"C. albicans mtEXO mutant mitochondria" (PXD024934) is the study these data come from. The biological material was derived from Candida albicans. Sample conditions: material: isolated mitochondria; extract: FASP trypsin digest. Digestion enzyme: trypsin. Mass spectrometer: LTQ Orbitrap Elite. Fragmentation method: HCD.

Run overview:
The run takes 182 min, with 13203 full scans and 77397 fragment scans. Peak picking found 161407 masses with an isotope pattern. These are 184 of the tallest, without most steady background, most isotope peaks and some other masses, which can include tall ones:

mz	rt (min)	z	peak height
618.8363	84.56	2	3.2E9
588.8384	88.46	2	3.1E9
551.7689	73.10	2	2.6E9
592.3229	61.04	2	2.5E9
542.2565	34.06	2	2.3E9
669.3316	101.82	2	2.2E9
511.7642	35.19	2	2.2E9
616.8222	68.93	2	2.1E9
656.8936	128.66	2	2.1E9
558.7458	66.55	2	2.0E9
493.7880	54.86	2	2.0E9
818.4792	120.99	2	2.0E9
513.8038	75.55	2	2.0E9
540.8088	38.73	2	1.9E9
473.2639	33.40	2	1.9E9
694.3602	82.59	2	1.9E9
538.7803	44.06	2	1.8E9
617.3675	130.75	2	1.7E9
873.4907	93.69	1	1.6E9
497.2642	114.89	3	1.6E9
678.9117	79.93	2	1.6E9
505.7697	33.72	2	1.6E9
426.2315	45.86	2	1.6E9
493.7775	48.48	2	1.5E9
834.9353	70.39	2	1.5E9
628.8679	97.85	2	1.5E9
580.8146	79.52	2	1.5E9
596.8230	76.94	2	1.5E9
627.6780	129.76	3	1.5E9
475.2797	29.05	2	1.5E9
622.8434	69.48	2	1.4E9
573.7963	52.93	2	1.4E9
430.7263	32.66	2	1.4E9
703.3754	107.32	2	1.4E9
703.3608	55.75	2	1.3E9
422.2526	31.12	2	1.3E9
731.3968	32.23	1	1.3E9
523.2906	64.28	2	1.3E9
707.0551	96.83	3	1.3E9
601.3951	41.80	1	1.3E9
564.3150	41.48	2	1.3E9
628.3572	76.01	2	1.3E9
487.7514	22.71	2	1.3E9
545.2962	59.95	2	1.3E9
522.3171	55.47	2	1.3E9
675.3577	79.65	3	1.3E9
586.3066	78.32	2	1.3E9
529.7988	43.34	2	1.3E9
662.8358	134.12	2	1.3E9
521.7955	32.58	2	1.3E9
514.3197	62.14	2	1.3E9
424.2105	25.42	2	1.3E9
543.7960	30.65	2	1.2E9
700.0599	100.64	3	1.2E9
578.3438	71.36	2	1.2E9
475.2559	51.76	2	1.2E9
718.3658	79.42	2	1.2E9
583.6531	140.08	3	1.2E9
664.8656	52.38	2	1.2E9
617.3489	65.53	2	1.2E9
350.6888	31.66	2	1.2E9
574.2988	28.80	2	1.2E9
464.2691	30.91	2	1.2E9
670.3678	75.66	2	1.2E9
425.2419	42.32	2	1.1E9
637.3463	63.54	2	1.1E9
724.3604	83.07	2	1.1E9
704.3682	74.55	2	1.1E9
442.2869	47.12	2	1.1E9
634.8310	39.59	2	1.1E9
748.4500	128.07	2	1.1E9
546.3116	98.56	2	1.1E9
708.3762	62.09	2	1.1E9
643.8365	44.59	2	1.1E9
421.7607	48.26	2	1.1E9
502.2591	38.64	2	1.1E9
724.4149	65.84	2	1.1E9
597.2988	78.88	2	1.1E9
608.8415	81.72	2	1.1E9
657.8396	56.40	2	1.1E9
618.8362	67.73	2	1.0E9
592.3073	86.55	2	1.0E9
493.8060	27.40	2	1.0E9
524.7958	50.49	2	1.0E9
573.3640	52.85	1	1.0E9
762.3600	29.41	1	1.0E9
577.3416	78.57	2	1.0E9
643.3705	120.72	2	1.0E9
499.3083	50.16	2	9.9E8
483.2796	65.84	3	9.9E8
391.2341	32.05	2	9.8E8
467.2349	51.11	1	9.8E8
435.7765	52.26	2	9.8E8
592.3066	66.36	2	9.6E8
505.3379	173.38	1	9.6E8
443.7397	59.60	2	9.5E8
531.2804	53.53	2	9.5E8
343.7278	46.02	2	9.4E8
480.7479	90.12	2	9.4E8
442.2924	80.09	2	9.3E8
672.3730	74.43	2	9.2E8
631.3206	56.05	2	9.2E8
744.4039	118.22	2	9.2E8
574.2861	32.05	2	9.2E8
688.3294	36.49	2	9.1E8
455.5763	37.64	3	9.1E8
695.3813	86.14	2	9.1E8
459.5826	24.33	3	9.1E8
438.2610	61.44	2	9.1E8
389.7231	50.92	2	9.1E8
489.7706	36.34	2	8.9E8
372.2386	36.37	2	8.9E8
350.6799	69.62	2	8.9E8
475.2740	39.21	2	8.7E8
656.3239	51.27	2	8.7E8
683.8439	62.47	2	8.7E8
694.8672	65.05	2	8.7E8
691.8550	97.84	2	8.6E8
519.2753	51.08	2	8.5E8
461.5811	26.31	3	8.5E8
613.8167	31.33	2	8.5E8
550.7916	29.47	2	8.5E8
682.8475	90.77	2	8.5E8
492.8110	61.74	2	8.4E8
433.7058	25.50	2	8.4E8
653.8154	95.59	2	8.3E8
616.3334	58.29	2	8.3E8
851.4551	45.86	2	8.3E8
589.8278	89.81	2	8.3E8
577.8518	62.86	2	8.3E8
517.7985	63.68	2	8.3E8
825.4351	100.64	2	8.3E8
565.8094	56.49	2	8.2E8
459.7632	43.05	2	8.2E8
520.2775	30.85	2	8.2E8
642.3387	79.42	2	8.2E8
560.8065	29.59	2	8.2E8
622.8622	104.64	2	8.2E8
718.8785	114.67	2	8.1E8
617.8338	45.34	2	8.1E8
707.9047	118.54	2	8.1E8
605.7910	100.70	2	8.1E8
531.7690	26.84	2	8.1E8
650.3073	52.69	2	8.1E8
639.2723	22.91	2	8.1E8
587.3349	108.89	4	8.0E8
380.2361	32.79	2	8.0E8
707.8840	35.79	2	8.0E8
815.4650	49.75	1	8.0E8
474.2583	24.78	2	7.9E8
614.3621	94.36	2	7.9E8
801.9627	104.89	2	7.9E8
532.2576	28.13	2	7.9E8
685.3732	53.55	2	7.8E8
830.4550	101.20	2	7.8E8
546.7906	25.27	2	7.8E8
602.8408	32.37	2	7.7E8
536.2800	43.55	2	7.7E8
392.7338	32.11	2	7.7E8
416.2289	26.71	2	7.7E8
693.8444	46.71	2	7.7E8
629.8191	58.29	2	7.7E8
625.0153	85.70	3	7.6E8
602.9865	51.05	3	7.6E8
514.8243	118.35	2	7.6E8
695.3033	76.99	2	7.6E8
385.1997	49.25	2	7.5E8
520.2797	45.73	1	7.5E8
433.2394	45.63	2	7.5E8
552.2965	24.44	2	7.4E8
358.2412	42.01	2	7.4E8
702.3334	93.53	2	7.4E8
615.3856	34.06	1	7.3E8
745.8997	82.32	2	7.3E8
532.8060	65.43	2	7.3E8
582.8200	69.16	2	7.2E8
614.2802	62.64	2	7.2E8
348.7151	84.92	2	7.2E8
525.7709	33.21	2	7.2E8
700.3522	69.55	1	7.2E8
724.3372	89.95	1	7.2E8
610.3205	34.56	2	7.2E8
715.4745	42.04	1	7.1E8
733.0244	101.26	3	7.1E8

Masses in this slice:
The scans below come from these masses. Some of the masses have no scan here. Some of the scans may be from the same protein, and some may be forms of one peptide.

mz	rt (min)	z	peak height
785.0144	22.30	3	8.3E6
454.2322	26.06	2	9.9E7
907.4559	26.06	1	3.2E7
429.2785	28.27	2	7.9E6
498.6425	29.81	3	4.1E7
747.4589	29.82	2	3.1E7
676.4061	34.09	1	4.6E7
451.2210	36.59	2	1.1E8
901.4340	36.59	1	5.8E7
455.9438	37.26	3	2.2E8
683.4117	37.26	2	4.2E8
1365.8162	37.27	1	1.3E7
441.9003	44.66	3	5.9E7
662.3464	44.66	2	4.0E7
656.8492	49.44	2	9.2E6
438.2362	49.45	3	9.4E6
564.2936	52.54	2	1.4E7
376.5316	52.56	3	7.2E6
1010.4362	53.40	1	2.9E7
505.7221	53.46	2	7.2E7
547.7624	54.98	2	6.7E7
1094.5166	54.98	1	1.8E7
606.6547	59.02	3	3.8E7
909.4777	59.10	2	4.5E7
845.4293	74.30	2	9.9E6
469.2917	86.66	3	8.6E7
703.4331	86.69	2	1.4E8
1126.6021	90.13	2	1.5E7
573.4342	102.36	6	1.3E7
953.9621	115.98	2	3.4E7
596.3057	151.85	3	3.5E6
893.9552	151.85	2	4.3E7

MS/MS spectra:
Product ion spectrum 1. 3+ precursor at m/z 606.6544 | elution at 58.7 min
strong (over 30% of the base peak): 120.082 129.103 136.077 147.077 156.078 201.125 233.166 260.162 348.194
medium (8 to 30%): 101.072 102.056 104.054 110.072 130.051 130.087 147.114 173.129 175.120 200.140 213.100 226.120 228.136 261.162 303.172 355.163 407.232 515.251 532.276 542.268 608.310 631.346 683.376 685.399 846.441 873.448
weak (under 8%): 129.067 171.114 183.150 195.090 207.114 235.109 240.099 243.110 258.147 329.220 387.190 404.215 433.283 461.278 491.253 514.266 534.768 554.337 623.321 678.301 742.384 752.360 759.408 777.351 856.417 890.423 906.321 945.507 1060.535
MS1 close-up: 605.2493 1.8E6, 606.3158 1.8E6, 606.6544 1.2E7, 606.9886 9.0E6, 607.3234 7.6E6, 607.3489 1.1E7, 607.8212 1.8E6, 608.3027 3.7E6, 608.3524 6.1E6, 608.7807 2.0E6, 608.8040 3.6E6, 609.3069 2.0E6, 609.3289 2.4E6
Ions assigned: 101.072 -> immonium Q, 102.056 -> immonium E, 129.103 -> y1-H2O, 130.087 -> y1-NH3, 136.077 -> immonium Y, 147.114 -> y1, 258.147 -> y2-H2O, 329.220 -> b3, 355.163 -> internal PQE, 387.190 -> y3-NH3, 404.215 -> y3, 514.266 -> y4-H2O, 515.251 -> y4-NH3, 532.276 -> y4, 554.337 -> b5, 631.346 -> y5, 683.376 -> b6, 742.384 -> y6-NH3, 759.408 -> y6, 846.441 -> b7, 856.417 -> y7-NH3, 873.448 -> y7, 945.507 -> b8
Peptide: KLSPQEYVNQVQQEK
Posterior probability: 0.99
Other possibilities: none found
Source protein: Small ribosomal subunit protein uS10m (RSM10, Q5ADT9)

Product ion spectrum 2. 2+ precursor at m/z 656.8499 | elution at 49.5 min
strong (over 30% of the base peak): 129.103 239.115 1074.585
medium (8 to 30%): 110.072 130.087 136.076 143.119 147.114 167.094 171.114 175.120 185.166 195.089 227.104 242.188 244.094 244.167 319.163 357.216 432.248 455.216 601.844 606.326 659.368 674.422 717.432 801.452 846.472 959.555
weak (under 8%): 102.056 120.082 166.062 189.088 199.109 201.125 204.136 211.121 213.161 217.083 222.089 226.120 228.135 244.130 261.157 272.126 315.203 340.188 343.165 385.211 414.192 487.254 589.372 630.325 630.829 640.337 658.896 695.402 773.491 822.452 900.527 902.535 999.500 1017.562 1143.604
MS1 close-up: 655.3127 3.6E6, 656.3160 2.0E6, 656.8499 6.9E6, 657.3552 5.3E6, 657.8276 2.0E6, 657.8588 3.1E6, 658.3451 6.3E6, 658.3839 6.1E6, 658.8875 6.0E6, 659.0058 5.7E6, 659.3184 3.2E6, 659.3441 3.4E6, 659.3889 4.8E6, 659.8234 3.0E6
Ions assigned: 102.056 -> immonium E, 110.072 -> immonium H, 175.120 -> y1, 211.121 -> a2, 239.115 -> b2, 606.326 -> y11^2, 674.422 -> y6, 773.491 -> y7, 902.535 -> y8, 1017.562 -> y9, 1074.585 -> y10
Peptide: THGDEVATLTIR
Posterior probability: 0.99
Other possibilities: none found
Source protein: Small ribosomal subunit protein uS10m (RSM10, Q5ADT9)
Likely co-fragmented peptide: AVGGEVGASSALAPK/2 at m/z 657.36, with 147.114 -> y1, 171.114 -> b2, 228.135 -> b3, 244.167 -> y2, 315.203 -> y3, 801.452 -> y9, 1143.604 -> y13

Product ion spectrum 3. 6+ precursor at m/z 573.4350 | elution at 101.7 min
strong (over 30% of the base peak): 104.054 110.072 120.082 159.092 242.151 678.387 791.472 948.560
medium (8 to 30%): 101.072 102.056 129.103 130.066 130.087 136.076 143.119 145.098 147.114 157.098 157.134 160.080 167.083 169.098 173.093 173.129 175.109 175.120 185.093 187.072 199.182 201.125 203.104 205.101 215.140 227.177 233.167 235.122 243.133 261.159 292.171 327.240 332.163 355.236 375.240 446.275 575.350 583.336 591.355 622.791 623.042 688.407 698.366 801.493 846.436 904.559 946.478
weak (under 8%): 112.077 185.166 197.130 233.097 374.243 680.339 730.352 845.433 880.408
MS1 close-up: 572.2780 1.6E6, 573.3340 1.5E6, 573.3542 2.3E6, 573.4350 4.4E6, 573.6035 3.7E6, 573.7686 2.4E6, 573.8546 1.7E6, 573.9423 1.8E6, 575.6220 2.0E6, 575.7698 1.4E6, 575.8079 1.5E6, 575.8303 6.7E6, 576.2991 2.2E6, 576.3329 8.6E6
Ions assigned: -
Peptide: not identified

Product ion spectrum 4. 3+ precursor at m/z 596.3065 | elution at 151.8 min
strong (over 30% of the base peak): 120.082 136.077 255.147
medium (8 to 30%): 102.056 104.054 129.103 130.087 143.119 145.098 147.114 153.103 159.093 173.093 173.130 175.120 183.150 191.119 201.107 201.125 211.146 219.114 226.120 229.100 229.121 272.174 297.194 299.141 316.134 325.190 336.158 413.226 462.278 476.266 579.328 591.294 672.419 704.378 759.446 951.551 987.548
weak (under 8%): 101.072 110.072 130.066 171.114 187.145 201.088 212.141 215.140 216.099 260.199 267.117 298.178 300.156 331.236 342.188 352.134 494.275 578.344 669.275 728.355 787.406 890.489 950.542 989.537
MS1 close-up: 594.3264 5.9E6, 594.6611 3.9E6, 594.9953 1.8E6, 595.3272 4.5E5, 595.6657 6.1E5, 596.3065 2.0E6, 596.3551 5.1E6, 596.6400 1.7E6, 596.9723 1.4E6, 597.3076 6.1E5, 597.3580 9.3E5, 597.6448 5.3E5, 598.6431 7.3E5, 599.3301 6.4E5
Ions assigned: 104.054 -> immonium M, 129.103 -> y1-H2O, 130.087 -> y1-NH3, 136.077 -> immonium Y, 145.098 -> a2, 147.114 -> y1, 173.093 -> b2, 260.199 -> y2, 298.178 -> internal SPL, 316.134 -> internal PMS, 331.236 -> y3, 336.158 -> b3, 342.188 -> internal IPM, 352.134 -> internal YMG, 413.226 -> internal PLMA, 462.278 -> y4, 494.275 -> y9^2, 579.328 -> y11^2, 669.275 -> b6-H2O, 672.419 -> y6, 759.446 -> y7, 890.489 -> y8, 987.548 -> y9
Peptide: TAYYMGIPMSPLMALK
Posterior probability: 0.99
Other possibilities: none found
Source protein: Small ribosomal subunit protein uS10m (RSM10, Q5ADT9)

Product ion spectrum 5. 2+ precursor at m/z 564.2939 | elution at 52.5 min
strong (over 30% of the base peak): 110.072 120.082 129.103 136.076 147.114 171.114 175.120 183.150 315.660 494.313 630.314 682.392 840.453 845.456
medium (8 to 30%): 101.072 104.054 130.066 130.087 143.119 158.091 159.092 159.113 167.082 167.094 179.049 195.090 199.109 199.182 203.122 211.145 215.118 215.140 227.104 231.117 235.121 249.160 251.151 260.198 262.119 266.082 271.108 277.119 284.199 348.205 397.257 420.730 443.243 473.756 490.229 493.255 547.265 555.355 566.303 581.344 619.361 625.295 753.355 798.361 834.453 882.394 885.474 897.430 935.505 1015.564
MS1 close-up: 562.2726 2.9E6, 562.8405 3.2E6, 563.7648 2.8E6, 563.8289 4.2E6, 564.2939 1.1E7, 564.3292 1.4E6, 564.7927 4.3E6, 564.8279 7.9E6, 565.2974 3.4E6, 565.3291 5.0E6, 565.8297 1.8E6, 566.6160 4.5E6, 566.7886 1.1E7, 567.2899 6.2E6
Ions assigned: 110.072 -> immonium H, 120.082 -> immonium F, 158.091 -> y1-NH3, 159.092 -> immonium W, 175.120 -> y1, 315.660 -> y5^2, 348.205 -> internal PIH, 420.730 -> y7^2, 493.255 -> y4, 630.314 -> y5, 840.453 -> y7
Peptide: WTPIHGNFR
Posterior probability: 0.98
Other possibilities: none found
Source protein: Clathrin/coatomer adaptor adaptin-like N-terminal domain-containing protein (CAALFM_C403560WA, A0A1D8PLU9)

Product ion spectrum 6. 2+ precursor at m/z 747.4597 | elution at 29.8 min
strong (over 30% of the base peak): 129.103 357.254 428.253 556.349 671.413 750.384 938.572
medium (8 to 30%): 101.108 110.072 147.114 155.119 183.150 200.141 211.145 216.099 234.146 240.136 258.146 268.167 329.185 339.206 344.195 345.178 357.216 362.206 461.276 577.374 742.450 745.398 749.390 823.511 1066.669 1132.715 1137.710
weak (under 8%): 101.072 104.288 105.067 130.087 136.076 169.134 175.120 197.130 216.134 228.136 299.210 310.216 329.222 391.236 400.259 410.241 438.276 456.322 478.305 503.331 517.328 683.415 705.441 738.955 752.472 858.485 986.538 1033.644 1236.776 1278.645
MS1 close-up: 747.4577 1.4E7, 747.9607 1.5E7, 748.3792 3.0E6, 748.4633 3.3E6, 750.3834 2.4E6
Ions assigned: 101.072 -> immonium Q, 101.108 -> a1, 129.103 -> y1-H2O, 130.087 -> y1-NH3, 147.114 -> y1, 169.134 -> internal PV-CO, 183.150 -> internal PI-CO, 197.130 -> internal PV, 200.141 -> internal AK, 211.145 -> internal PI, 216.134 -> y2-H2O, 228.136 -> internal VQ, 234.146 -> y2, 240.136 -> b2-H2O, 258.146 -> b2, 268.167 -> internal PVA, 299.210 -> internal VAK, 310.216 -> internal PIV, 329.222 -> a3, 339.206 -> b3-H2O, 344.195 -> y3-H2O, 345.178 -> y3-NH3, 357.216 -> b3, 362.206 -> y3, 400.259 -> a4, 410.241 -> b4-H2O, 428.253 -> b4, 438.276 -> internal PIVQ, 461.276 -> y4, 478.305 -> internal PVAPI, 517.328 -> b10^2, 556.349 -> b5, 577.374 -> internal PVAPIV, 671.413 -> y6, 683.415 -> y13^2, 738.955 -> prec-NH3^2, 742.450 -> y7, 752.472 -> b7, 823.511 -> b8, 938.572 -> y9, 1033.644 -> b10, 1066.669 -> y10, 1132.715 -> b11, 1137.710 -> y11, 1236.776 -> y12
Peptide: KEVAKPVAPIVQSK
Posterior probability: 0.99
Other possibilities: none found
Source protein: ATP synthase subunit K, mitochondrial (CAALFM_C203210WA, A0A1D8PGV8)
Likely co-fragmented peptide: SQYEQLAEQNRK/2 at m/z 747.37, with 216.099 -> b2, 745.398 -> y6, 858.485 -> y7, 986.538 -> y8, 1278.645 -> y10

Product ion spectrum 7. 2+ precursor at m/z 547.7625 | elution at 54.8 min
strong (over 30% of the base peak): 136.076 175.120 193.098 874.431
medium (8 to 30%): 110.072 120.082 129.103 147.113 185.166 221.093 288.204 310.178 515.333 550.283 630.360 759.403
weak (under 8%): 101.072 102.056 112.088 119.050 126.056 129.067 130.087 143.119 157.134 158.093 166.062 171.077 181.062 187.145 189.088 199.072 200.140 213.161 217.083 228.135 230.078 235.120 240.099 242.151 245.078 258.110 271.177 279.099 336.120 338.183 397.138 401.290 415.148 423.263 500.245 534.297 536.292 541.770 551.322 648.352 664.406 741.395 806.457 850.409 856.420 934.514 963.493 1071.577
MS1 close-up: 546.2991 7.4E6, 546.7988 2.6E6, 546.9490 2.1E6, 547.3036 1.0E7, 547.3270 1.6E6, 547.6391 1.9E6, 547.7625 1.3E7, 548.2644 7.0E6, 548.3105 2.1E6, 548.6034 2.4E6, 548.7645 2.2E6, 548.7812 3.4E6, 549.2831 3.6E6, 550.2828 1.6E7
Ions assigned: 102.056 -> immonium E, 112.088 -> immonium R-NH3, 136.076 -> immonium Y, 158.093 -> y1-NH3, 175.120 -> y1, 193.098 -> a2, 200.140 -> internal NL-CO, 217.083 -> internal DE-CO, 221.093 -> b2, 228.135 -> internal NL, 230.078 -> internal DN, 245.078 -> internal DE, 271.177 -> y2-NH3, 279.099 -> internal YD, 288.204 -> y2, 336.120 -> b3, 401.290 -> y3, 515.333 -> y4, 630.360 -> y5, 741.395 -> y6-H2O, 759.403 -> y6, 856.420 -> y7-H2O, 874.431 -> y7
Peptide: GYDEDNLIR
Posterior probability: 0.99
Other possibilities: none found
Source protein: Small ribosomal subunit protein uS10m (RSM10, Q5ADT9)

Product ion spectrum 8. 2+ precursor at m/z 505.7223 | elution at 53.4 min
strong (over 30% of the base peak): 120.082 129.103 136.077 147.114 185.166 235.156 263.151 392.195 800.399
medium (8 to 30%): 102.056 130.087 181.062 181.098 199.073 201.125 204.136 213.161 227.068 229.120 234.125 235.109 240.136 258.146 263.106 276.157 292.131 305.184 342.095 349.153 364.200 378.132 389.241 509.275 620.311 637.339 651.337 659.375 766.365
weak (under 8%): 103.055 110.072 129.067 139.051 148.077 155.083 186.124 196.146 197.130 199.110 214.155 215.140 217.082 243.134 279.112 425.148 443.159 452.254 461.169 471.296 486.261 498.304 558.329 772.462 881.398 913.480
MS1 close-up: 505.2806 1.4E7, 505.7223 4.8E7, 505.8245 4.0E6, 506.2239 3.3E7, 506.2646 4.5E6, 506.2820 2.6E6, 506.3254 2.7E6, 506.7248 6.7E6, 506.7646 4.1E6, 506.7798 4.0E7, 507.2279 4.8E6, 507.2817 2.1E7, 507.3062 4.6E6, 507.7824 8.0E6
Ions assigned: 102.056 -> a1, 120.082 -> immonium F, 129.103 -> y1-H2O, 130.087 -> y1-NH3, 147.114 -> y1, 217.082 -> a2, 227.068 -> b2-H2O, 258.146 -> y2-H2O, 276.157 -> y2, 342.095 -> b3-H2O, 378.132 -> internal DDF, 389.241 -> y3, 486.261 -> y4-H2O, 651.337 -> y5, 766.365 -> y6, 881.398 -> y7
Peptide: EDDFDLEK
Posterior probability: 0.99
Other possibilities: none found
Source protein: ATP synthase subunit K, mitochondrial (CAALFM_C203210WA, A0A1D8PGV8)

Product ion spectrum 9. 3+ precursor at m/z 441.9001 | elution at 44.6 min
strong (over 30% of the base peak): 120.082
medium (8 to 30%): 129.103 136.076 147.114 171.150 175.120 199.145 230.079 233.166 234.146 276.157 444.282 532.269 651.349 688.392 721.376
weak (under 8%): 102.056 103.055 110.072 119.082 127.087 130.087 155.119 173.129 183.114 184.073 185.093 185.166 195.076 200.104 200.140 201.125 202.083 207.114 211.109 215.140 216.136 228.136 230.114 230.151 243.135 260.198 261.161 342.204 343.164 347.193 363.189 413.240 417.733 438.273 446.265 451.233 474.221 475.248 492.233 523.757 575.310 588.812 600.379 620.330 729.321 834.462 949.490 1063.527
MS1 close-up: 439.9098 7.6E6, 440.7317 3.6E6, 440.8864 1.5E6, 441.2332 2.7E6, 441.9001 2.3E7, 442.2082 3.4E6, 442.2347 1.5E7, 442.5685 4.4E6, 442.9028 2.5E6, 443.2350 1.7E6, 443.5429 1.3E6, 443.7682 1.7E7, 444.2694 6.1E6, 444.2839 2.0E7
Ions assigned: 102.056 -> immonium E, 120.082 -> immonium F, 129.103 -> y1-H2O, 130.087 -> y1-NH3, 147.114 -> y1, 200.140 -> internal IN-CO, 202.083 -> internal ND-CO, 215.140 -> internal LT, 216.136 -> y2-H2O, 228.136 -> internal IN, 230.079 -> internal ND, 230.151 -> internal TK, 233.166 -> a2, 234.146 -> y2, 261.161 -> b2, 343.164 -> internal IND, 363.189 -> y3, 417.733 -> y7^2, 474.221 -> y4-H2O, 475.248 -> y8^2, 492.233 -> y4, 523.757 -> y9-NH3^2, 532.269 -> y9^2, 588.812 -> y10^2, 620.330 -> y5, 721.376 -> y6, 834.462 -> y7, 949.490 -> y8, 1063.527 -> y9
Peptide: FINDLTKEESK
Posterior probability: 0.99
Other possibilities: none found
Source protein: ATP synthase subunit K, mitochondrial (CAALFM_C203210WA, A0A1D8PGV8)

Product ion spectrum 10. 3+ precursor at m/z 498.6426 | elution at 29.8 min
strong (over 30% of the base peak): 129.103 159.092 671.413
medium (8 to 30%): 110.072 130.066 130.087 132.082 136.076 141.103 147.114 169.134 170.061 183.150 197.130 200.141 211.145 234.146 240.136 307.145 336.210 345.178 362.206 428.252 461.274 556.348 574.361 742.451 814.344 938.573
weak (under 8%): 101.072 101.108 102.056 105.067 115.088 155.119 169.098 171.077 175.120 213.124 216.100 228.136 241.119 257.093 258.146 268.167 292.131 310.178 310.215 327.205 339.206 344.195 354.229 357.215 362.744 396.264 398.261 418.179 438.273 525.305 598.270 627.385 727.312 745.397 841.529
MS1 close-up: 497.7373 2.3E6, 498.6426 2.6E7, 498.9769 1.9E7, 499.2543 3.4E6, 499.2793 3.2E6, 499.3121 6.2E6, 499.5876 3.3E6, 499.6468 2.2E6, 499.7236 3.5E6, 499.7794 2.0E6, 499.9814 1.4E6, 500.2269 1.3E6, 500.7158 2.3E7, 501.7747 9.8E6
The same neutral mass as scan 6, at another charge and at about the same time. Shared peaks include that scan's b5, y1, y2, y3, y4, y6, y7 and y9.
Ions assigned: 101.072 -> immonium Q, 101.108 -> a1, 102.056 -> immonium E, 129.103 -> y1-H2O, 130.087 -> y1-NH3, 147.114 -> y1, 234.146 -> y2, 240.136 -> b2-H2O, 241.119 -> b2-NH3, 258.146 -> b2, 268.167 -> internal PVA, 310.215 -> internal PIV, 327.205 -> b6^2, 336.210 -> y6^2, 339.206 -> b3-H2O, 344.195 -> y3-H2O, 345.178 -> y3-NH3, 357.215 -> b3, 362.206 -> y3, 396.264 -> internal VAKP, 428.252 -> b4, 438.273 -> internal PIVQ, 461.274 -> y4, 525.305 -> internal PIVQS, 556.348 -> b5, 574.361 -> y5, 671.413 -> y6, 742.451 -> y7, 938.573 -> y9
Peptide: KEVAKPVAPIVQSK
Posterior probability: 0.99
Other possibilities: none found
Source protein: ATP synthase subunit K, mitochondrial (CAALFM_C203210WA, A0A1D8PGV8)

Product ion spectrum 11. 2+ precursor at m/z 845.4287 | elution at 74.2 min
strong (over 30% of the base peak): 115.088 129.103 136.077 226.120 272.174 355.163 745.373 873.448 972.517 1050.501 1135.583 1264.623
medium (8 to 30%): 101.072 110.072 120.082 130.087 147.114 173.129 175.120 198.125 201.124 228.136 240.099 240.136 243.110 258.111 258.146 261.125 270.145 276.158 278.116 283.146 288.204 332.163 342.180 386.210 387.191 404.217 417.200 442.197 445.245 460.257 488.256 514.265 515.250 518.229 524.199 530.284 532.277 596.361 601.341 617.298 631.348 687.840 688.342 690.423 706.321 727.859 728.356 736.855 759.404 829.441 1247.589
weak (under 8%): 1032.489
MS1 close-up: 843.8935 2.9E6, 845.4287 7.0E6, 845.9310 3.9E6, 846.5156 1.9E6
Relative to scan 1, this peptide measures about 128.10 Da lighter. The peaks in common include that scan's y1, y3, y4, y5, y6 and y7. Shifted by that mass: that scan's b3 to 201.124 (b2 here).
Ions assigned: 101.072 -> immonium Q, 129.103 -> y1-H2O, 130.087 -> y1-NH3, 136.077 -> immonium Y, 147.114 -> y1, 173.129 -> a2, 198.125 -> internal PQ-CO, 201.124 -> b2, 226.120 -> internal PQ, 228.136 -> internal QV, 240.099 -> internal QE-H2O, 243.110 -> internal NQ, 258.111 -> internal QE, 258.146 -> y2-H2O, 276.158 -> y2, 342.180 -> internal VNQ, 355.163 -> internal PQE, 386.210 -> y3-H2O, 387.191 -> y3-NH3, 404.217 -> y3, 442.197 -> internal SPQE, 514.265 -> y4-H2O, 515.250 -> y4-NH3, 518.229 -> internal PQEY, 532.277 -> y4, 617.298 -> internal PQEYV, 631.348 -> y5, 687.840 -> y11-H2O^2, 688.342 -> y11-H2O^2 isotope, 736.855 -> y12-NH3^2, 745.373 -> y12^2, 759.404 -> y6, 873.448 -> y7, 972.517 -> y8, 1135.583 -> y9, 1247.589 -> y10-NH3, 1264.623 -> y10
Peptide: LSPQEYVNQVQQEK
Posterior probability: 0.99
Other possibilities: none found
Source protein: Small ribosomal subunit protein uS10m (RSM10, Q5ADT9)

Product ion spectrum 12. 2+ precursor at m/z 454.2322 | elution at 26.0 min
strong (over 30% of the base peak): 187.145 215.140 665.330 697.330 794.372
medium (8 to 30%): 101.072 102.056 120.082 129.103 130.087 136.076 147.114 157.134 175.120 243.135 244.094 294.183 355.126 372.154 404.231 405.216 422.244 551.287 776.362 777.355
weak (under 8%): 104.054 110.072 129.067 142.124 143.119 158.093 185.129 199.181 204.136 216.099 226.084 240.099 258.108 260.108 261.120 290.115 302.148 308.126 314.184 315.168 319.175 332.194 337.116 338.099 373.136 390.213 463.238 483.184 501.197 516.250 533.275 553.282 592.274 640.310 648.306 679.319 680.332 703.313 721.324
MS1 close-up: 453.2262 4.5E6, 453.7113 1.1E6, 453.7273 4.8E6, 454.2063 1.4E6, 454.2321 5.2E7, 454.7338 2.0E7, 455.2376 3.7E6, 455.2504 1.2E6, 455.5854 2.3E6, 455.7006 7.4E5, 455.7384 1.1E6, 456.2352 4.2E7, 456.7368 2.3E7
Ions assigned: 101.072 -> immonium Q, 102.056 -> immonium E, 120.082 -> immonium F, 129.103 -> y1-H2O, 130.087 -> y1-NH3, 147.114 -> y1, 215.140 -> a2, 243.135 -> b2, 294.183 -> y2, 355.126 -> internal ENE-H2O, 372.154 -> internal NEQ, 373.136 -> internal ENE, 404.231 -> y3-H2O, 405.216 -> y3-NH3, 422.244 -> y3, 501.197 -> internal ENEQ, 533.275 -> y4-H2O, 551.287 -> y4, 648.306 -> y5-NH3, 665.330 -> y5, 776.362 -> y6-H2O, 794.372 -> y6
Peptide: IENEQFK
Posterior probability: 0.99
Other possibilities: none found
Source protein: Small ribosomal subunit protein uS10m (RSM10, Q5ADT9)

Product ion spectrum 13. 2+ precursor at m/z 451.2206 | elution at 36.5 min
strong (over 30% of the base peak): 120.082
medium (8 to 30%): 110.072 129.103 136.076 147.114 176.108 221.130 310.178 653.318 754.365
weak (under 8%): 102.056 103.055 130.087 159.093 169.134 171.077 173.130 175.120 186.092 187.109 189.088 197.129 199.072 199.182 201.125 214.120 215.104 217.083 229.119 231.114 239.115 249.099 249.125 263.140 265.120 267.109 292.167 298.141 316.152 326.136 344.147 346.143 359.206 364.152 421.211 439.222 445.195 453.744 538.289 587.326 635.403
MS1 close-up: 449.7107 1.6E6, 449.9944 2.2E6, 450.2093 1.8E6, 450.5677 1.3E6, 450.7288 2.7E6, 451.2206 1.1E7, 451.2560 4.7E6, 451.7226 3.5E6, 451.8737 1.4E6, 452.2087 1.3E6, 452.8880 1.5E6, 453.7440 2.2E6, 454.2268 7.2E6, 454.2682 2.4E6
Ions assigned: 102.056 -> immonium E, 120.082 -> immonium F, 129.103 -> y1-H2O, 130.087 -> y1-NH3, 136.076 -> immonium Y, 147.114 -> y1, 187.109 -> internal DV-CO, 189.088 -> internal TD-CO, 199.072 -> internal TD-H2O, 201.125 -> internal VE-CO, 215.104 -> internal DV, 217.083 -> internal TD, 221.130 -> a2, 229.119 -> internal VE, 231.114 -> b2-H2O, 249.125 -> b2, 292.167 -> y2-H2O, 298.141 -> internal TDV-H2O, 310.178 -> y2, 316.152 -> internal TDV, 326.136 -> internal DVE-H2O, 344.147 -> internal DVE, 346.143 -> b3-H2O, 364.152 -> b3, 421.211 -> y3-H2O, 439.222 -> y3, 445.195 -> internal TDVE, 538.289 -> y4, 653.318 -> y5, 754.365 -> y6
Peptide: FTDVEYK
Posterior probability: 0.99
Other possibilities: none found
Source protein: Small ribosomal subunit protein uS10m (RSM10, Q5ADT9)

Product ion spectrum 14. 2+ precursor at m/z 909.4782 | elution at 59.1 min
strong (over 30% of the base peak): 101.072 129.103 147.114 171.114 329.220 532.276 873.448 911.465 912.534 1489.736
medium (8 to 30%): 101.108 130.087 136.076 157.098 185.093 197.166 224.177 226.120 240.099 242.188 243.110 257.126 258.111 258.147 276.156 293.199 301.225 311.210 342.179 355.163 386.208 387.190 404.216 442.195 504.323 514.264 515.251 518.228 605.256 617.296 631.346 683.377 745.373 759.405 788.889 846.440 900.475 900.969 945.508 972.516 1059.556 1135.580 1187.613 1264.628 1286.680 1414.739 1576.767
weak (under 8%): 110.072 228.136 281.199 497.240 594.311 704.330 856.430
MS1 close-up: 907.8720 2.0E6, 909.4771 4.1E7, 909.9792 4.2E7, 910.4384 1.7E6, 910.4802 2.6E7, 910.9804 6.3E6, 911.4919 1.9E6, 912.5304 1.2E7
Same neutral mass as scan 1, at another charge and at about the same time. Recurring here: that scan's b7, b8, y1, y3, y4, y5, y6 and y7.
Ions assigned: 101.072 -> immonium Q, 101.108 -> a1, 129.103 -> y1-H2O, 130.087 -> y1-NH3, 136.076 -> immonium Y, 147.114 -> y1, 157.098 -> internal SP-CO, 185.093 -> internal SP, 224.177 -> b2-H2O, 226.120 -> internal PQ, 228.136 -> internal QV, 240.099 -> internal QE-H2O, 242.188 -> b2, 243.110 -> internal NQ, 257.126 -> internal QQ, 258.111 -> internal QE, 258.147 -> y2-H2O, 276.156 -> y2, 301.225 -> a3, 311.210 -> b3-H2O, 329.220 -> b3, 342.179 -> internal VNQ, 355.163 -> internal PQE, 386.208 -> y3-H2O, 387.190 -> y3-NH3, 404.216 -> y3, 442.195 -> internal SPQE, 514.264 -> y4-H2O, 515.251 -> y4-NH3, 518.228 -> internal PQEY, 532.276 -> y4, 594.311 -> b10^2, 617.296 -> internal PQEYV, 631.346 -> y5, 683.377 -> b6, 745.373 -> y12^2, 759.405 -> y6, 788.889 -> y13^2, 846.440 -> b7, 873.448 -> y7, 900.475 -> prec-H2O^2, 900.969 -> prec-NH3^2, 945.508 -> b8, 972.516 -> y8, 1059.556 -> b9, 1135.580 -> y9, 1187.613 -> b10, 1264.628 -> y10, 1286.680 -> b11, 1414.739 -> b12, 1489.736 -> y12, 1576.767 -> y13
Peptide: KLSPQEYVNQVQQEK
Posterior probability: 0.99
Other possibilities: none found
Source protein: Small ribosomal subunit protein uS10m (RSM10, Q5ADT9)

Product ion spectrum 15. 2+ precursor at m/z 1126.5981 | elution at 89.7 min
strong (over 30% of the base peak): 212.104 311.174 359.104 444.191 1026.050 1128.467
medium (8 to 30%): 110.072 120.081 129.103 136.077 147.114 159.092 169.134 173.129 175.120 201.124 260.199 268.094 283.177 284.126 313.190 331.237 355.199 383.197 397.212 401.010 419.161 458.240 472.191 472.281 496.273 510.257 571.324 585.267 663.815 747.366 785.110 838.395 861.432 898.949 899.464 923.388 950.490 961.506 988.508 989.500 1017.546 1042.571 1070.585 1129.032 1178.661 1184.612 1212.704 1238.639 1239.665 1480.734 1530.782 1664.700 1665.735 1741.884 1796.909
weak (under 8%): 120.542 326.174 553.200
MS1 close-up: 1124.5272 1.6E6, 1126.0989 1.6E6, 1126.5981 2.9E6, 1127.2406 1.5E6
Ions assigned: -
Peptide: unknown

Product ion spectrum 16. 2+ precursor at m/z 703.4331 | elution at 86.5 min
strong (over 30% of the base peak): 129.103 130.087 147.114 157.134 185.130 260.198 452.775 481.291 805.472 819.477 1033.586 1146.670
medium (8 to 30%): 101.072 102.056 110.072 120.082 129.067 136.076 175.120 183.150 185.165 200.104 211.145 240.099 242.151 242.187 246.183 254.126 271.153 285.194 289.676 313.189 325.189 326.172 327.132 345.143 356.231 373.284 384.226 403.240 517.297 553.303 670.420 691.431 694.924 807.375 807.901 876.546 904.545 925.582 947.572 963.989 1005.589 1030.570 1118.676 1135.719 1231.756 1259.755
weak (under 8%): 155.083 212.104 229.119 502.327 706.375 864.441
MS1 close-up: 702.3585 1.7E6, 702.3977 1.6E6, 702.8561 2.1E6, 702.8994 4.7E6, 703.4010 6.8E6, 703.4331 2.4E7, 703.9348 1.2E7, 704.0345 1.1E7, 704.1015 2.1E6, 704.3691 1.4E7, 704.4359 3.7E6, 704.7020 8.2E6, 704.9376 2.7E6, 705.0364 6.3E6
Ions assigned: 102.056 -> immonium E, 129.103 -> y1-H2O, 130.087 -> y1-NH3, 147.114 -> y1, 183.150 -> internal PI-CO, 211.145 -> internal PI, 229.119 -> internal VE, 242.187 -> y2-H2O, 254.126 -> b2-NH3, 260.198 -> y2, 271.153 -> b2, 325.189 -> internal PIN, 373.284 -> y3, 403.240 -> b7^2, 452.775 -> b8^2, 481.291 -> b4, 502.327 -> y4, 517.297 -> b9^2, 553.303 -> internal PINVE, 691.431 -> b6, 694.924 -> prec-NH3^2, 805.472 -> b7, 876.546 -> a8, 904.545 -> b8, 925.582 -> y8, 1005.589 -> a9, 1033.586 -> b9, 1118.676 -> a10, 1135.719 -> y10, 1146.670 -> b10, 1231.756 -> a11, 1259.755 -> b11
Peptide: NRPIPINVELLK
Posterior probability: 0.99
Other possibilities: none found
Source protein: Small ribosomal subunit protein uS10m (RSM10, Q5ADT9)

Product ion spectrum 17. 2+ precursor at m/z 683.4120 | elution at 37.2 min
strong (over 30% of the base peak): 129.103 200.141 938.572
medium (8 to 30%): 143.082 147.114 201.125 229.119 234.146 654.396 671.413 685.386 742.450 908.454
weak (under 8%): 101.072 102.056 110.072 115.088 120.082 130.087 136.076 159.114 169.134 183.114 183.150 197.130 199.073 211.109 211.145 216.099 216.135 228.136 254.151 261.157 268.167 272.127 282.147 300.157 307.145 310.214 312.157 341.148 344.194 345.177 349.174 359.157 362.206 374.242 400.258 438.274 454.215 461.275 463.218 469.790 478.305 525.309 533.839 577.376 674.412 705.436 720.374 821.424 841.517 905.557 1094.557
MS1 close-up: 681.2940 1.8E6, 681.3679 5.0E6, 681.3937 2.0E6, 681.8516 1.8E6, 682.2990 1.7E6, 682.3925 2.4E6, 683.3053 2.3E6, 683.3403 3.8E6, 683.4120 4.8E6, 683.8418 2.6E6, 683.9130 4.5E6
Relative to scan 6, this peptide measures about 128.10 Da lighter. The peaks in common include that scan's y1, y2, y3, y4, y6, y7 and y9. Moved by the same mass: that scan's b3 to 229.119 (b2 here), b4 to 300.157 (b3 here), b10 to 905.557 (b9 here).
Ions assigned: 101.072 -> immonium Q, 102.056 -> a1, 129.103 -> y1-H2O, 130.087 -> y1-NH3, 147.114 -> y1, 201.125 -> a2, 211.109 -> b2-H2O, 216.135 -> y2-H2O, 229.119 -> b2, 234.146 -> y2, 268.167 -> internal PVA, 282.147 -> b3-H2O, 300.157 -> b3, 310.214 -> internal PIV, 344.194 -> y3-H2O, 345.177 -> y3-NH3, 362.206 -> y3, 438.274 -> internal PIVQ, 461.275 -> y4, 469.790 -> y9^2, 478.305 -> internal PVAPI, 525.309 -> b5, 533.839 -> y10^2, 577.376 -> internal PVAPIV, 671.413 -> y6, 674.412 -> prec-H2O^2, 742.450 -> y7, 841.517 -> y8, 905.557 -> b9, 938.572 -> y9
Peptide: EVAKPVAPIVQSK
Posterior probability: 0.99
Other possibilities: none found
Source protein: ATP synthase subunit K, mitochondrial (CAALFM_C203210WA, A0A1D8PGV8)

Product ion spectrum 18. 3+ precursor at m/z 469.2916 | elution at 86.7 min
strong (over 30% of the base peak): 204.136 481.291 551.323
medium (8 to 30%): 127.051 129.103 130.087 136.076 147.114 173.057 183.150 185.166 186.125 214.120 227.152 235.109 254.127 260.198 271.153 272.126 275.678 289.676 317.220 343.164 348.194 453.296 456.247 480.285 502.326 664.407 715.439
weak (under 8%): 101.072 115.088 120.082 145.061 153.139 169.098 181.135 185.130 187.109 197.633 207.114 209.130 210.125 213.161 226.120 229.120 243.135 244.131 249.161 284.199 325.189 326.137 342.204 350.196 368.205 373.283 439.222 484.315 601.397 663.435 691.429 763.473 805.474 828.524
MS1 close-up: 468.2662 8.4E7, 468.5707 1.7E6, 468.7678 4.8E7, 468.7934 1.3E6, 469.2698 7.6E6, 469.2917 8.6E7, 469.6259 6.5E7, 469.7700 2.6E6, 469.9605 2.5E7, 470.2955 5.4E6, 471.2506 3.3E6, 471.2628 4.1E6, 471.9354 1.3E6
Same neutral mass as scan 16, at another charge and at about the same time. Shared peaks include that scan's b2, b4, b6, b7, y1, y2, y3 and y4.
Ions assigned: 129.103 -> y1-H2O, 130.087 -> y1-NH3, 147.114 -> y1, 254.127 -> b2-NH3, 260.198 -> y2, 271.153 -> b2, 289.676 -> b5^2, 325.189 -> internal PIN, 342.204 -> internal VEL, 343.164 -> internal NVE, 350.196 -> b3-H2O, 368.205 -> b3, 373.283 -> y3, 453.296 -> a4, 481.291 -> b4, 484.315 -> y4-H2O, 502.326 -> y4, 601.397 -> y5, 663.435 -> a6, 691.429 -> b6, 715.439 -> y6, 805.474 -> b7, 828.524 -> y7
Peptide: NRPIPINVELLK
Posterior probability: 0.99
Other possibilities: none found
Source protein: Small ribosomal subunit protein uS10m (RSM10, Q5ADT9)
Likely co-fragmented peptide: GDVLAYLGK/2 at m/z 468.27, with 173.057 -> b2, 204.136 -> y2, 272.126 -> b3, 317.220 -> y3, 456.247 -> b5, 480.285 -> y4, 551.323 -> y5, 664.407 -> y6, 763.473 -> y7

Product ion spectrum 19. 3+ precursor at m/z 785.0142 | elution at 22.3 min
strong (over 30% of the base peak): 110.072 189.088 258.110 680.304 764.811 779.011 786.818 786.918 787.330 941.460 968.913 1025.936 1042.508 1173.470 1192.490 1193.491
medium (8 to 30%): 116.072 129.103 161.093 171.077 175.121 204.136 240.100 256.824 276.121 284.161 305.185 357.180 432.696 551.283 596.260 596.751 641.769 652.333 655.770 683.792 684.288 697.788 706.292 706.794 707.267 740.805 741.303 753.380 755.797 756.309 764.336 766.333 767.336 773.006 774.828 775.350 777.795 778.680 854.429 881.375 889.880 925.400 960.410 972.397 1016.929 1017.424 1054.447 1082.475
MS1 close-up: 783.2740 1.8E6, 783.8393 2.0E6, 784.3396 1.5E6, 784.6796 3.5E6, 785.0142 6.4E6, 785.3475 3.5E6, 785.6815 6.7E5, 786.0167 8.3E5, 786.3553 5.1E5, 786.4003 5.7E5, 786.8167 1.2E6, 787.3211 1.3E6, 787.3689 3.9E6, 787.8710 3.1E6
Ions assigned: -
Peptide: no confident match

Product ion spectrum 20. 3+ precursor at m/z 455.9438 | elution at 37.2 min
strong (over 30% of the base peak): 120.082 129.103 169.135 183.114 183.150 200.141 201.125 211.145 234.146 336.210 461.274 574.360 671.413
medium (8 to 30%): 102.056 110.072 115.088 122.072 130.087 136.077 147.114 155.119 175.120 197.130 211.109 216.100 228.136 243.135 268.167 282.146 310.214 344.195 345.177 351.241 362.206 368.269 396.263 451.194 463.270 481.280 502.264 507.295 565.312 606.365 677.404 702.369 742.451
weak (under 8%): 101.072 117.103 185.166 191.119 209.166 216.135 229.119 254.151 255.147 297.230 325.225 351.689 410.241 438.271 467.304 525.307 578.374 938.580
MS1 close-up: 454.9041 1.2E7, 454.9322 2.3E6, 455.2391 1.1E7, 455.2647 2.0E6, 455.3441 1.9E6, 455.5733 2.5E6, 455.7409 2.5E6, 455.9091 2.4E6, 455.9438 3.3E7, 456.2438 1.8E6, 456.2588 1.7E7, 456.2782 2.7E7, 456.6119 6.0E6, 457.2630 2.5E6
Same neutral mass as scan 17, in a different charge state and at about the same time. The peaks in common include that scan's b5, y1, y2, y3, y4, y6, y7 and y9.
Ions assigned: 101.072 -> immonium Q, 102.056 -> a1, 129.103 -> y1-H2O, 130.087 -> y1-NH3, 147.114 -> y1, 169.135 -> internal PV-CO, 183.150 -> internal PI-CO, 197.130 -> internal PV, 200.141 -> internal AK, 201.125 -> a2, 211.109 -> b2-H2O, 211.145 -> internal PI, 216.100 -> internal QS, 216.135 -> y2-H2O, 228.136 -> internal VQ, 229.119 -> b2, 234.146 -> y2, 254.151 -> b5-H2O^2, 268.167 -> internal PVA, 282.146 -> b3-H2O, 310.214 -> internal PIV, 325.225 -> internal KPV, 336.210 -> y6^2, 344.195 -> y3-H2O, 345.177 -> y3-NH3, 362.206 -> y3, 396.263 -> internal VAKP, 410.241 -> b4-H2O, 438.271 -> internal PIVQ, 461.274 -> y4, 507.295 -> b5-H2O, 525.307 -> b5, 574.360 -> y5, 606.365 -> b6-H2O, 671.413 -> y6, 677.404 -> b7-H2O, 742.451 -> y7, 938.580 -> y9
Peptide: EVAKPVAPIVQSK
Posterior probability: 0.99
Other possibilities: none found
Source protein: ATP synthase subunit K, mitochondrial (CAALFM_C203210WA, A0A1D8PGV8)

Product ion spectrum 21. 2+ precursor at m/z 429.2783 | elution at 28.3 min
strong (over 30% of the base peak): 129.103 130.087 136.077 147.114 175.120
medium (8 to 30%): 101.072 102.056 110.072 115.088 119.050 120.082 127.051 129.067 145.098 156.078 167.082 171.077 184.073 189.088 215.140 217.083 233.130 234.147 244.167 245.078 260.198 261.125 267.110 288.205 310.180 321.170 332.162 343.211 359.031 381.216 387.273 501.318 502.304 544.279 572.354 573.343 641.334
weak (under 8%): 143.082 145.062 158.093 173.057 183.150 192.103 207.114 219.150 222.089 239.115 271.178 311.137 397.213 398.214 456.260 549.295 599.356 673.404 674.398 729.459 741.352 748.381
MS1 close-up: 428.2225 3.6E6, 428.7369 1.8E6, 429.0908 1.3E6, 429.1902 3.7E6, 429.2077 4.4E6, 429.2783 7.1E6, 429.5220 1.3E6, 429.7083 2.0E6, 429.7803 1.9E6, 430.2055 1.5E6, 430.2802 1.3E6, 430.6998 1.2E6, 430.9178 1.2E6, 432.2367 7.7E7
Ions assigned: 101.072 -> immonium Q, 129.103 -> y1-H2O, 130.087 -> y1-NH3, 147.114 -> y1, 260.198 -> y2, 729.459 -> y6
Peptide: KLDQLLK
Posterior probability: 0.15
Other possibilities: KIINEIK, probability 0.15; KVQELLK, probability 0.10
More than one sequence is compatible with the scan.

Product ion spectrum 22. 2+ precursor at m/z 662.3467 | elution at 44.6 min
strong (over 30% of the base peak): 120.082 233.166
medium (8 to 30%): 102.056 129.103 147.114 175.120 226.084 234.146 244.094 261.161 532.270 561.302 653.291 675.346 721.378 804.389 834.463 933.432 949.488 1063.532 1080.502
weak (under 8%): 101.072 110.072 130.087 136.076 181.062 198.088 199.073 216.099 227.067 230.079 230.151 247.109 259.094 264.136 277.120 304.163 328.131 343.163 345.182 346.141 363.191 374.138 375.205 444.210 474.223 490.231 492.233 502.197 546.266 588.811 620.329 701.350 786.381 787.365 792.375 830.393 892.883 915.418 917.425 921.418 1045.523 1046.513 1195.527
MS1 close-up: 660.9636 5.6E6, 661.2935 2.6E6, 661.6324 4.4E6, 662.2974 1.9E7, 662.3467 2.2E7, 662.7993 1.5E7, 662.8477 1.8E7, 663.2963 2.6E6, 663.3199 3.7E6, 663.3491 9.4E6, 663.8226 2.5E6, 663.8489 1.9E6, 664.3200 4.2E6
The same neutral mass as scan 9, at another charge and at about the same time. Shared peaks include that scan's y4, y5, y6, y7, y8, y9, y9^2 and y10^2.
Ions assigned: 102.056 -> immonium E, 120.082 -> immonium F, 129.103 -> y1-H2O, 130.087 -> y1-NH3, 147.114 -> y1, 230.079 -> internal ND, 230.151 -> internal TK, 233.166 -> a2, 234.146 -> y2, 259.094 -> internal EE, 261.161 -> b2, 343.163 -> internal IND, 345.182 -> y3-H2O, 363.191 -> y3, 375.205 -> b3, 444.210 -> internal NDLT, 474.223 -> y4-H2O, 490.231 -> b4, 492.233 -> y4, 532.270 -> y9^2, 588.811 -> y10^2, 620.329 -> y5, 721.378 -> y6, 834.463 -> y7, 949.488 -> y8, 1045.523 -> y9-H2O, 1046.513 -> y9-NH3, 1063.532 -> y9
Peptide: FINDLTKEESK
Posterior probability: 0.99
Other possibilities: none found
Source protein: ATP synthase subunit K, mitochondrial (CAALFM_C203210WA, A0A1D8PGV8)

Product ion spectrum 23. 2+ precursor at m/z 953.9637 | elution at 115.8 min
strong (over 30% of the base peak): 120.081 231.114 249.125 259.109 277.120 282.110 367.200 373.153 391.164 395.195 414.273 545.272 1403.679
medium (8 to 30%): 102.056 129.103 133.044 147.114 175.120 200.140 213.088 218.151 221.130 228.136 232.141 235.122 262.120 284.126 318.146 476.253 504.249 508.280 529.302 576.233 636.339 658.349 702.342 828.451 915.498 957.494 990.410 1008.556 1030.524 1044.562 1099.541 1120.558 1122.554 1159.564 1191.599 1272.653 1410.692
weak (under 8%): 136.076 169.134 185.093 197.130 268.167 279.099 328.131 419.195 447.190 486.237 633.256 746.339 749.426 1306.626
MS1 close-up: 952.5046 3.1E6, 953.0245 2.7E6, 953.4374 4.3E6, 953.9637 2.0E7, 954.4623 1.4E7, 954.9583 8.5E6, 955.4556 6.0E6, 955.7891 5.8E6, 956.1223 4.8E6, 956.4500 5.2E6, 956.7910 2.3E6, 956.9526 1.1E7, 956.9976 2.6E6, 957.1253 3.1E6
Ions assigned: 102.056 -> a1, 120.081 -> immonium F, 129.103 -> y1-H2O, 136.076 -> immonium Y, 147.114 -> y1, 169.134 -> internal PV-CO, 185.093 -> internal PD-CO, 197.130 -> internal PV, 200.140 -> y2-H2O, 213.088 -> internal PD, 218.151 -> y2, 228.136 -> internal NL, 249.125 -> a2, 259.109 -> b2-H2O, 262.120 -> internal FN, 268.167 -> internal PVA, 277.120 -> b2, 284.126 -> internal PDA, 373.153 -> b3-H2O, 391.164 -> b3, 414.273 -> y4, 447.190 -> internal PDAY, 476.253 -> a4, 486.237 -> b4-H2O, 504.249 -> b4, 529.302 -> y5, 576.233 -> internal PDAYE, 633.256 -> internal PDAYEG, 658.349 -> y6, 702.342 -> y13^2, 828.451 -> y8, 957.494 -> y9, 1120.558 -> y10, 1191.599 -> y11, 1306.626 -> y12, 1403.679 -> y13
Peptide: EFNLPDAYEGIEDPVAK
Posterior probability: 0.99
Other possibilities: none found
Source protein: Small ribosomal subunit protein uS10m (RSM10, Q5ADT9)

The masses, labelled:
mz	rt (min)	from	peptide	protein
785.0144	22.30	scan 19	unknown	-
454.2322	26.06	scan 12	IENEQFK	RSM10
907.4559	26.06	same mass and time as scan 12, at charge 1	IENEQFK	RSM10
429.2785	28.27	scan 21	KLDQLLK (only a guess)	-
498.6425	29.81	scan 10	KEVAKPVAPIVQSK	ATP synthase subunit K, mitochondrial (A0A1D8PGV8)
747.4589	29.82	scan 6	KEVAKPVAPIVQSK	ATP synthase subunit K, mitochondrial (A0A1D8PGV8)
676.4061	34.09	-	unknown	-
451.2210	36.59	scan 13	FTDVEYK	RSM10
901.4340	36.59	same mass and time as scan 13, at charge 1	FTDVEYK	RSM10
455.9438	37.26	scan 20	EVAKPVAPIVQSK	ATP synthase subunit K, mitochondrial (A0A1D8PGV8)
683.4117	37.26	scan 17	EVAKPVAPIVQSK	ATP synthase subunit K, mitochondrial (A0A1D8PGV8)
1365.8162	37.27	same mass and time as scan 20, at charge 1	EVAKPVAPIVQSK	ATP synthase subunit K, mitochondrial (A0A1D8PGV8)
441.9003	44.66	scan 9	FINDLTKEESK	ATP synthase subunit K, mitochondrial (A0A1D8PGV8)
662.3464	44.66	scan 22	FINDLTKEESK	ATP synthase subunit K, mitochondrial (A0A1D8PGV8)
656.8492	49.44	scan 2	THGDEVATLTIR	RSM10
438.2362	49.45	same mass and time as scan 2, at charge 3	THGDEVATLTIR	RSM10
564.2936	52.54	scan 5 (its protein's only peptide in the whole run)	WTPIHGNFR	Clathrin/coatomer adaptor adaptin-like N-terminal domain-containing protein (A0A1D8PLU9) (rests on one peptide)
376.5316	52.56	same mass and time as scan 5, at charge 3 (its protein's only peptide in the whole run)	WTPIHGNFR	Clathrin/coatomer adaptor adaptin-like N-terminal domain-containing protein (A0A1D8PLU9) (rests on one peptide)
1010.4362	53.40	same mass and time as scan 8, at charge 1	EDDFDLEK	ATP synthase subunit K, mitochondrial (A0A1D8PGV8)
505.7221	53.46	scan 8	EDDFDLEK	ATP synthase subunit K, mitochondrial (A0A1D8PGV8)
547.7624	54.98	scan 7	GYDEDNLIR	RSM10
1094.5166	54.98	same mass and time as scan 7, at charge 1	GYDEDNLIR	RSM10
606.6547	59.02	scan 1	KLSPQEYVNQVQQEK	RSM10
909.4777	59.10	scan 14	KLSPQEYVNQVQQEK	RSM10
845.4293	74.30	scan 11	LSPQEYVNQVQQEK	RSM10
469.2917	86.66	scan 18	NRPIPINVELLK	RSM10
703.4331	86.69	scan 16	NRPIPINVELLK	RSM10
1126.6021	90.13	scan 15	unknown	-
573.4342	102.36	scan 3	unknown	-
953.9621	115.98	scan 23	EFNLPDAYEGIEDPVAK	RSM10
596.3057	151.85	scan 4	TAYYMGIPMSPLMALK	RSM10
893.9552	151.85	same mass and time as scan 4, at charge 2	TAYYMGIPMSPLMALK	RSM10

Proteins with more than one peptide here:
- Scans 1, 2, 4, 7, 11, 12, 13, 14, 16, 18 and 23: 9 peptides of Small ribosomal subunit protein uS10m (RSM10, Q5ADT9). These scans cover residues 17-38, 61-72, 81-101, 109-124, 177-183 and 203-219 of its 234 residues.
- Scans 6, 8, 9, 10, 17, 20 and 22: 4 peptides of ATP synthase subunit K, mitochondrial (CAALFM_C203210WA, A0A1D8PGV8). These scans cover residues 42-74 of its 74 residues.